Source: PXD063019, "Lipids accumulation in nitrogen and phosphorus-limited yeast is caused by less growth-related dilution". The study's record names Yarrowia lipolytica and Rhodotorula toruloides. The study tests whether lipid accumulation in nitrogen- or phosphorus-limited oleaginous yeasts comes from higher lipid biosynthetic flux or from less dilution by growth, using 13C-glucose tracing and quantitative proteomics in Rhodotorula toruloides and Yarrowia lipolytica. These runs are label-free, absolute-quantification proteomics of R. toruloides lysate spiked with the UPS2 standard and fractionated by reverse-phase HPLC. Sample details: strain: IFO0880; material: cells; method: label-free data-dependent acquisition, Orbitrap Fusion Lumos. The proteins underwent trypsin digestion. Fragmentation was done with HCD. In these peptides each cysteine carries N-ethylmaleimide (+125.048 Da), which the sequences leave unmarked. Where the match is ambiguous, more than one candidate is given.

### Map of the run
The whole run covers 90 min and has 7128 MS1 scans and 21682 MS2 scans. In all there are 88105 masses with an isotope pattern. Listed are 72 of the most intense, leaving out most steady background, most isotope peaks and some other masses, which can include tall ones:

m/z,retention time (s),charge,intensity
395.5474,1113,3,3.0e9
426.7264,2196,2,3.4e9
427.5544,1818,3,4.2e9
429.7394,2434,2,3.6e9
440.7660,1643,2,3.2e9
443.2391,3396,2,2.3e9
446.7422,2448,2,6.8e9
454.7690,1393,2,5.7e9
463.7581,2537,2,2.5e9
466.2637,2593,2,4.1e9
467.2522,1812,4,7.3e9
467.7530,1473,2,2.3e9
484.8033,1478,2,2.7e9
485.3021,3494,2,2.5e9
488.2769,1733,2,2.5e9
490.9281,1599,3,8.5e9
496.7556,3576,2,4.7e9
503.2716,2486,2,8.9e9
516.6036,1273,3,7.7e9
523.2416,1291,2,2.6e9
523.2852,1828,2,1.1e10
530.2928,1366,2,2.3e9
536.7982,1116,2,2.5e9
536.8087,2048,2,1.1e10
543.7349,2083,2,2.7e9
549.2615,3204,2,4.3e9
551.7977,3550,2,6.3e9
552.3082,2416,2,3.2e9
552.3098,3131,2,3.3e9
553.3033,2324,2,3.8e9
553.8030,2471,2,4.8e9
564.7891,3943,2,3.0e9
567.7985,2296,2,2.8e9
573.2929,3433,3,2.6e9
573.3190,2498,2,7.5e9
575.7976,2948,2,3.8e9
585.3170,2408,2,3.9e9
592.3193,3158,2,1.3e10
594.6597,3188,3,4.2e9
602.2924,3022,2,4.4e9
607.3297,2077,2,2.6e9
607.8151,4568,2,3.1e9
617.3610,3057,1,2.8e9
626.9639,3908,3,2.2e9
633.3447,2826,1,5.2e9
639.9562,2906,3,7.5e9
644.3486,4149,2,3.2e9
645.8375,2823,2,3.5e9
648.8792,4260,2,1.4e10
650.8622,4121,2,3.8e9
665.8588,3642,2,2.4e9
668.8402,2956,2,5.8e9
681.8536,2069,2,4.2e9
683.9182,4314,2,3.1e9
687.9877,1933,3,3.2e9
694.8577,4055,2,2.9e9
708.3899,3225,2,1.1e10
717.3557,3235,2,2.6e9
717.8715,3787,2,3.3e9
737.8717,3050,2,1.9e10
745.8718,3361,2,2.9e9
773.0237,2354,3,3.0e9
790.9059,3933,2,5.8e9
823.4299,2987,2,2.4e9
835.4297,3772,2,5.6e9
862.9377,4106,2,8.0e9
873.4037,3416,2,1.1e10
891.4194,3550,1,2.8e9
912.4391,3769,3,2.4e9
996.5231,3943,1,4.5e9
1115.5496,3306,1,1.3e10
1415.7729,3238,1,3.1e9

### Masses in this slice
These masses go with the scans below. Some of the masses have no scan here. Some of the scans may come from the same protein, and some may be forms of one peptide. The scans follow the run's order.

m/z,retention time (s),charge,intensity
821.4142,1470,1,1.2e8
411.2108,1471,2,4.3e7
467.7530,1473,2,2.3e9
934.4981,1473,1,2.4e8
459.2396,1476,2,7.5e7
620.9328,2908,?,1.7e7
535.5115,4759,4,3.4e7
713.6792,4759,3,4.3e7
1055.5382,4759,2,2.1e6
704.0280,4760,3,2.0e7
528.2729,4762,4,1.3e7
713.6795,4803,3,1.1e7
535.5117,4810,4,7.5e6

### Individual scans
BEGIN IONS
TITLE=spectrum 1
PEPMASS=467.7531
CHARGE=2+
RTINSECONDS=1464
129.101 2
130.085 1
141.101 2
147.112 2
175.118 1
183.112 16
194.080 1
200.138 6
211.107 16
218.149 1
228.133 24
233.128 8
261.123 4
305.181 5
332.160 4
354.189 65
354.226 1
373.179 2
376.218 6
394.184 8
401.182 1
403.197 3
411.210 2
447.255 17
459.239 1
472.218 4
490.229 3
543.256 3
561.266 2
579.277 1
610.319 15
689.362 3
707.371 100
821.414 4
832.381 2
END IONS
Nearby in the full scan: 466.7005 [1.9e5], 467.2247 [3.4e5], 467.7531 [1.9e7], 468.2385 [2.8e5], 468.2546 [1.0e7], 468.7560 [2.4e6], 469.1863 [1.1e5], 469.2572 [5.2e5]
Interpretation: LNPYAASAK (0.99)
Explained peaks:
707.371 y7
354.189 y7 2+
228.133 b2
447.255 y5
211.107 b2-NH3
610.319 y6
233.128 int PY-CO
200.138 a2
376.218 y4
305.181 y3
332.160 int PYA
261.123 int PY
821.414 y8
403.197 int PYAA
490.229 int PYAAS
689.362 y7-H2O
411.210 y8 2+
561.266 int PYAASA
147.112 y1
129.101 y1-H2O
218.149 y2
459.239 p-NH3 2+
130.085 y1-NH3

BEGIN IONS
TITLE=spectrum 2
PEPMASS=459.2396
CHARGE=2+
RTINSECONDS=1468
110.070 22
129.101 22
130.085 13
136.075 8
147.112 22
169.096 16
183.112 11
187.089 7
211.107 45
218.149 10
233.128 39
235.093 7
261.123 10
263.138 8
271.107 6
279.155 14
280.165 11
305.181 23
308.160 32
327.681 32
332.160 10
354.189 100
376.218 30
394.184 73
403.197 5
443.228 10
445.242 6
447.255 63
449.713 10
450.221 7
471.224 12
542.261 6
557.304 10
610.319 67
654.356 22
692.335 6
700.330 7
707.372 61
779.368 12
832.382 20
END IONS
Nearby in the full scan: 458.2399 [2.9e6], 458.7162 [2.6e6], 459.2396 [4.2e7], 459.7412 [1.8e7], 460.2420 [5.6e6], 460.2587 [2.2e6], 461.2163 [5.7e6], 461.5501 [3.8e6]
Against scan 1, the neutral mass is about 17.03 Da lighter. Shared peaks include that scan's y1, y2, y3, y4, y5, y6, y7 and y7 2+. Shifted by that mass: scan 1's b2 to 211.107.
Interpretation: LN[Ammonia-loss]PYAASAK (0.75); else something else (0.25)
Explained peaks:
354.189 y7 2+
394.184 y8-NH3 2+
610.319 y6
447.255 y5
707.372 y7
211.107 b2
233.128 int PY-CO
308.160 b3
376.218 y4
305.181 y3
129.101 y1-H2O
147.112 y1
130.085 y1-NH3
471.224 b4
183.112 a2
280.165 a3
332.160 int PYA
443.228 a4
218.149 y2
261.123 int PY
136.075 immonium Y
700.330 b7
542.261 b5
403.197 int PYAA

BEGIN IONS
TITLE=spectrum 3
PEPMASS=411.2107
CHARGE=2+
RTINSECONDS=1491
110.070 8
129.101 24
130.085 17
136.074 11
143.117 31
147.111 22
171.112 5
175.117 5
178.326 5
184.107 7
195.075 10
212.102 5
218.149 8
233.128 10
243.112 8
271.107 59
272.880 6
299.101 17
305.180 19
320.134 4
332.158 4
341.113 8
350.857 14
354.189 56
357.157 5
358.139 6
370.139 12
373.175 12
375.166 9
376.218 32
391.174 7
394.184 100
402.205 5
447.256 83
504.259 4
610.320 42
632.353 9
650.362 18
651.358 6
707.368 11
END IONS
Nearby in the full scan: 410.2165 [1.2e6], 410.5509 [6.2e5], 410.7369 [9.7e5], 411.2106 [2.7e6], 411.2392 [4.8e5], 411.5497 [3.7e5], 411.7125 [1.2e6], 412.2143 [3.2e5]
Relative to scan 1, the neutral mass is about 113.08 Da lighter. The two peak together, so the shorter may have broken off the longer in the ion source. Shared peaks include that scan's y1, y2, y3, y4, y5, y6, y7 and y7 2+.
Interpretation: NPYAASAK (0.99)
Explained peaks:
447.256 y5
354.189 y7 2+
610.320 y6
376.218 y4
129.101 y1-H2O
147.111 y1
305.180 y3
130.085 y1-NH3
136.074 immonium Y
707.368 y7
195.075 b2-NH3
375.166 b3
218.149 y2
184.107 a2
358.139 b3-NH3
402.205 p-H2O 2+
212.102 b2
357.157 b3-H2O
332.158 int PYA

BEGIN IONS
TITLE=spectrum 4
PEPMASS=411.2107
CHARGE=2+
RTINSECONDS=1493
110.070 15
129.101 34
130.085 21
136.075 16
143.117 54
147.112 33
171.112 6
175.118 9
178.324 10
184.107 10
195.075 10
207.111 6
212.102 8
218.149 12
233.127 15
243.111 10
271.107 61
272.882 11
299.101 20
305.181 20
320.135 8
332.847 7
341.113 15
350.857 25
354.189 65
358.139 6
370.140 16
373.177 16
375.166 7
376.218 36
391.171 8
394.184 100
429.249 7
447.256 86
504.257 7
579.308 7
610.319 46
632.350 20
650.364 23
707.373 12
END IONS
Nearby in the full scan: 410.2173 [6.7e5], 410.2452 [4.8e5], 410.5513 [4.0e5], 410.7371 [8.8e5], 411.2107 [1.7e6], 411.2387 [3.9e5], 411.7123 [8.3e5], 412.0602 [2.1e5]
The same precursor as scan 3 and at about the same time. The peaks in common include that scan's y1, y2, y3, y4, y5, y6, y7 and y7 2+.
Interpretation: NPYAASAK (0.99)
Explained peaks:
447.256 y5
354.189 y7 2+
610.319 y6
376.218 y4
129.101 y1-H2O
147.112 y1
130.085 y1-NH3
305.181 y3
136.075 immonium Y
707.373 y7
218.149 y2
184.107 a2
195.075 b2-NH3
212.102 b2
375.166 b3
429.249 y5-H2O
358.139 b3-NH3

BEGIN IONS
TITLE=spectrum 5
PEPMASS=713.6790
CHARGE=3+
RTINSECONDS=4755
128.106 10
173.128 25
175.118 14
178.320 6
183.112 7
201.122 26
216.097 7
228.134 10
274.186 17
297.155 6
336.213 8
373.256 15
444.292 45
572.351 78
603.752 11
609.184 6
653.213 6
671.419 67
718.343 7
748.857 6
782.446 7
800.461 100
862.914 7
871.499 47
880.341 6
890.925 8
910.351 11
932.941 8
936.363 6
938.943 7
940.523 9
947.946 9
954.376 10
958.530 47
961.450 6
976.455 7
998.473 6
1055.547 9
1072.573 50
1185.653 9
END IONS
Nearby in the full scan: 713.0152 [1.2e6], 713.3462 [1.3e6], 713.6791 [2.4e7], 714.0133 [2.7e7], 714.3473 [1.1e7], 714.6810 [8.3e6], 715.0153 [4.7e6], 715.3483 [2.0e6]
Interpretation: VTNTDISAVINSAEVQAVVR + an iron(III) ion in place of three protons (+52.911 Da) (site open) (0.90)
Explained peaks:
800.461 y7
572.351 y5
671.419 y6
1072.573 y10
871.499 y8
958.530 y9
444.292 y4
201.122 b2
173.128 a2
274.186 y2
373.256 y3
175.118 y1
228.134 int IN
954.376 b9
940.523 y9-H2O
1055.547 y10-NH3
1185.653 y11
336.213 y6 2+
183.112 b2-H2O
782.446 y7-H2O
216.097 int TN
961.450 y18-NH3 2+
297.155 b3-H2O
936.363 b9-H2O

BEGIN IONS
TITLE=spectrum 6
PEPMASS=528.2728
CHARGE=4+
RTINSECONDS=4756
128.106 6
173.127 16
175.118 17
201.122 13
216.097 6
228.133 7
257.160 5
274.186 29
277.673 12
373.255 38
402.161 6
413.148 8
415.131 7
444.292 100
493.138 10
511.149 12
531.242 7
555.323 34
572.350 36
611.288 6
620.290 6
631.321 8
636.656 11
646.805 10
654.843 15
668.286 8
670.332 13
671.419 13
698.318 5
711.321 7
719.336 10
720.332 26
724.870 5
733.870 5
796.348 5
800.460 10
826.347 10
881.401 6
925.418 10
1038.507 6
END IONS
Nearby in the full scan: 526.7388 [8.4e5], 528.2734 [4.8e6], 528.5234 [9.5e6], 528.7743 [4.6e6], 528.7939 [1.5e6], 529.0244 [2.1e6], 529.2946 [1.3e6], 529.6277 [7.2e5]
Relative to scan 5, this peptide measures about 28.95 Da lighter. Shared peaks include that scan's b2, y1, y2, y3, y4, y5, y6 and y7. Moved by the same mass: that scan's b9 to 925.418.
Interpretation: VTNTDISAVINSAEVQAVVR + an aluminium ion in place of three protons (+23.958 Da) (site open) (0.90)
Explained peaks:
444.292 y4
373.255 y3
572.350 y5
555.323 y5-NH3
274.186 y2
175.118 y1
173.127 a2
671.419 y6
201.122 b2
925.418 b9
800.460 y7
826.347 b8
668.286 b6
228.133 int IN
216.097 int TN
1038.507 b10
402.161 int NSAE
257.160 y2-NH3

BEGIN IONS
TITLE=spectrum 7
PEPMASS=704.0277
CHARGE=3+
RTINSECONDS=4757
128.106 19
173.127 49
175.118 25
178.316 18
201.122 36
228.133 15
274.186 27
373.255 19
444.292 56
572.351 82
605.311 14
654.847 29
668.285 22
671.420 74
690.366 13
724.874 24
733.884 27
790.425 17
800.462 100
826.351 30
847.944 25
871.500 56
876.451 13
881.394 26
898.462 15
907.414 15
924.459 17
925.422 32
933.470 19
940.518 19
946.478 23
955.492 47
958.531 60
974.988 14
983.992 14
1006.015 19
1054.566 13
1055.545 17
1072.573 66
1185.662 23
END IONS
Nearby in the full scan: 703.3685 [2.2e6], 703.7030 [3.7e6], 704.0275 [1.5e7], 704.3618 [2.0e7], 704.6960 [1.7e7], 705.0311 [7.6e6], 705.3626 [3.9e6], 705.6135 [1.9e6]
The same neutral mass and time as scan 6, whose b8, b9, y2, y3, y4, y5, y6 and y7 recur. So this is probably the same peptide, although on its own this scan gives no match.
Interpretation: unidentified

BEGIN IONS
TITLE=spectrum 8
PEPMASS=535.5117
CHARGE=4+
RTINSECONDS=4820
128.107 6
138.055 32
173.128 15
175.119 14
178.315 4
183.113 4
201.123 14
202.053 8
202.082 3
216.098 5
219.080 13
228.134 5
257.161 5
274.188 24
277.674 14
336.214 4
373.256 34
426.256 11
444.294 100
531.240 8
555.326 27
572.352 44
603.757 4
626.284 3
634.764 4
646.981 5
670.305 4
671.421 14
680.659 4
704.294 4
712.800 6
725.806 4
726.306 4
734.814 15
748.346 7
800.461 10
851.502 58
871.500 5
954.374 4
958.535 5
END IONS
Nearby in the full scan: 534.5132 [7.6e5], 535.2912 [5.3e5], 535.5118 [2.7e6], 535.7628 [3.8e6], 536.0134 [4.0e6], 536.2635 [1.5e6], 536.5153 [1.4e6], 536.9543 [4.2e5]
Interpretation: no reliable match

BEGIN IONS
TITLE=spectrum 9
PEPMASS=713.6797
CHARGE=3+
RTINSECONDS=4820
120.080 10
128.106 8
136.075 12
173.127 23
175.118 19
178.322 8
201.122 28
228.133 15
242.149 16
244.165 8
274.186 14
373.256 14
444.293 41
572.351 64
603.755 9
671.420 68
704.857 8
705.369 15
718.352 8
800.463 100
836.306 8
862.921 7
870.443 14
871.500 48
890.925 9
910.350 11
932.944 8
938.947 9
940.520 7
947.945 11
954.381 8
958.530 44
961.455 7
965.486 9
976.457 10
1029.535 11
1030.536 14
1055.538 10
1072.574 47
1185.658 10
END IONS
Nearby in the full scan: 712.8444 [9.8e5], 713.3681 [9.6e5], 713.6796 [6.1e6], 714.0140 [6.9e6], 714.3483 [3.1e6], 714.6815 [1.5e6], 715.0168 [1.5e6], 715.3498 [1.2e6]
Same precursor as scan 5. The peaks in common include that scan's y4, y5, y6, y7, y8, y9, y10 and y11.
Interpretation: VTNTDISAVINSAEVQAVVR with an iron(III) ion in place of three protons (+52.911 Da) (unlocalised) (0.90)
Explained peaks:
800.463 y7
671.420 y6
572.351 y5
871.500 y8
1072.574 y10
958.530 y9
444.293 y4
201.122 b2
173.127 a2
175.118 y1
228.133 int IN
373.256 y3
274.186 y2
1185.658 y11
1055.538 y10-NH3
954.381 b9
940.520 y9-H2O

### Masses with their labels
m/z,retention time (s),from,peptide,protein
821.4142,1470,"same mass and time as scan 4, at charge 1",NPYAASAK,RHTO0S09e01420g1_1 (A0A061B336)
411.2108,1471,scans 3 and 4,NPYAASAK,RHTO0S09e01420g1_1 (A0A061B336)
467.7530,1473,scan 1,LNPYAASAK,RHTO0S09e01420g1_1 (A0A061B336)
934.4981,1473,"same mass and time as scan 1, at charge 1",LNPYAASAK,RHTO0S09e01420g1_1 (A0A061B336)
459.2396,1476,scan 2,LN[Ammonia-loss]PYAASAK (uncertain),"RHTO0S09e01420g1_1 (A0A061B336), if the peptide is right"
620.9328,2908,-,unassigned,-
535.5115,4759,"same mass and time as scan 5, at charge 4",VTNTDISAVINSAEVQAVVR + an iron(III) ion in place of three protons (+52.911 Da) (site open),RHTO0S09e01420g1_1 (A0A061B336)
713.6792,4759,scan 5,VTNTDISAVINSAEVQAVVR with an iron(III) ion in place of three protons (+52.911 Da); the site is not settled,RHTO0S09e01420g1_1 (A0A061B336)
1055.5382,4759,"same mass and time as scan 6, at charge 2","VTNTDISAVINSAEVQAVVR plus an aluminium ion in place of three protons (+23.958 Da), site not determined",RHTO0S09e01420g1_1 (A0A061B336)
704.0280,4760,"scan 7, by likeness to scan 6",VTNTDISAVINSAEVQAVVR with an aluminium ion in place of three protons (+23.958 Da); the site is not settled,RHTO0S09e01420g1_1 (A0A061B336)
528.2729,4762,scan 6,"VTNTDISAVINSAEVQAVVR and an aluminium ion in place of three protons (+23.958 Da), position not fixed by the fragments",RHTO0S09e01420g1_1 (A0A061B336)
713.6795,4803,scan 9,VTNTDISAVINSAEVQAVVR + an iron(III) ion in place of three protons (+52.911 Da) (site open),RHTO0S09e01420g1_1 (A0A061B336)
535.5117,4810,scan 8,unassigned,-

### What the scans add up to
- Scans 1, 3, 4, 5, 6 and 9: 3 peptides of RHTO0S09e01420g1_1 (RHTO0S_09e01420g, A0A061B336). These scans cover residues 282-301 and 328-336 of its 373 residues. Scan 2 may belong here too.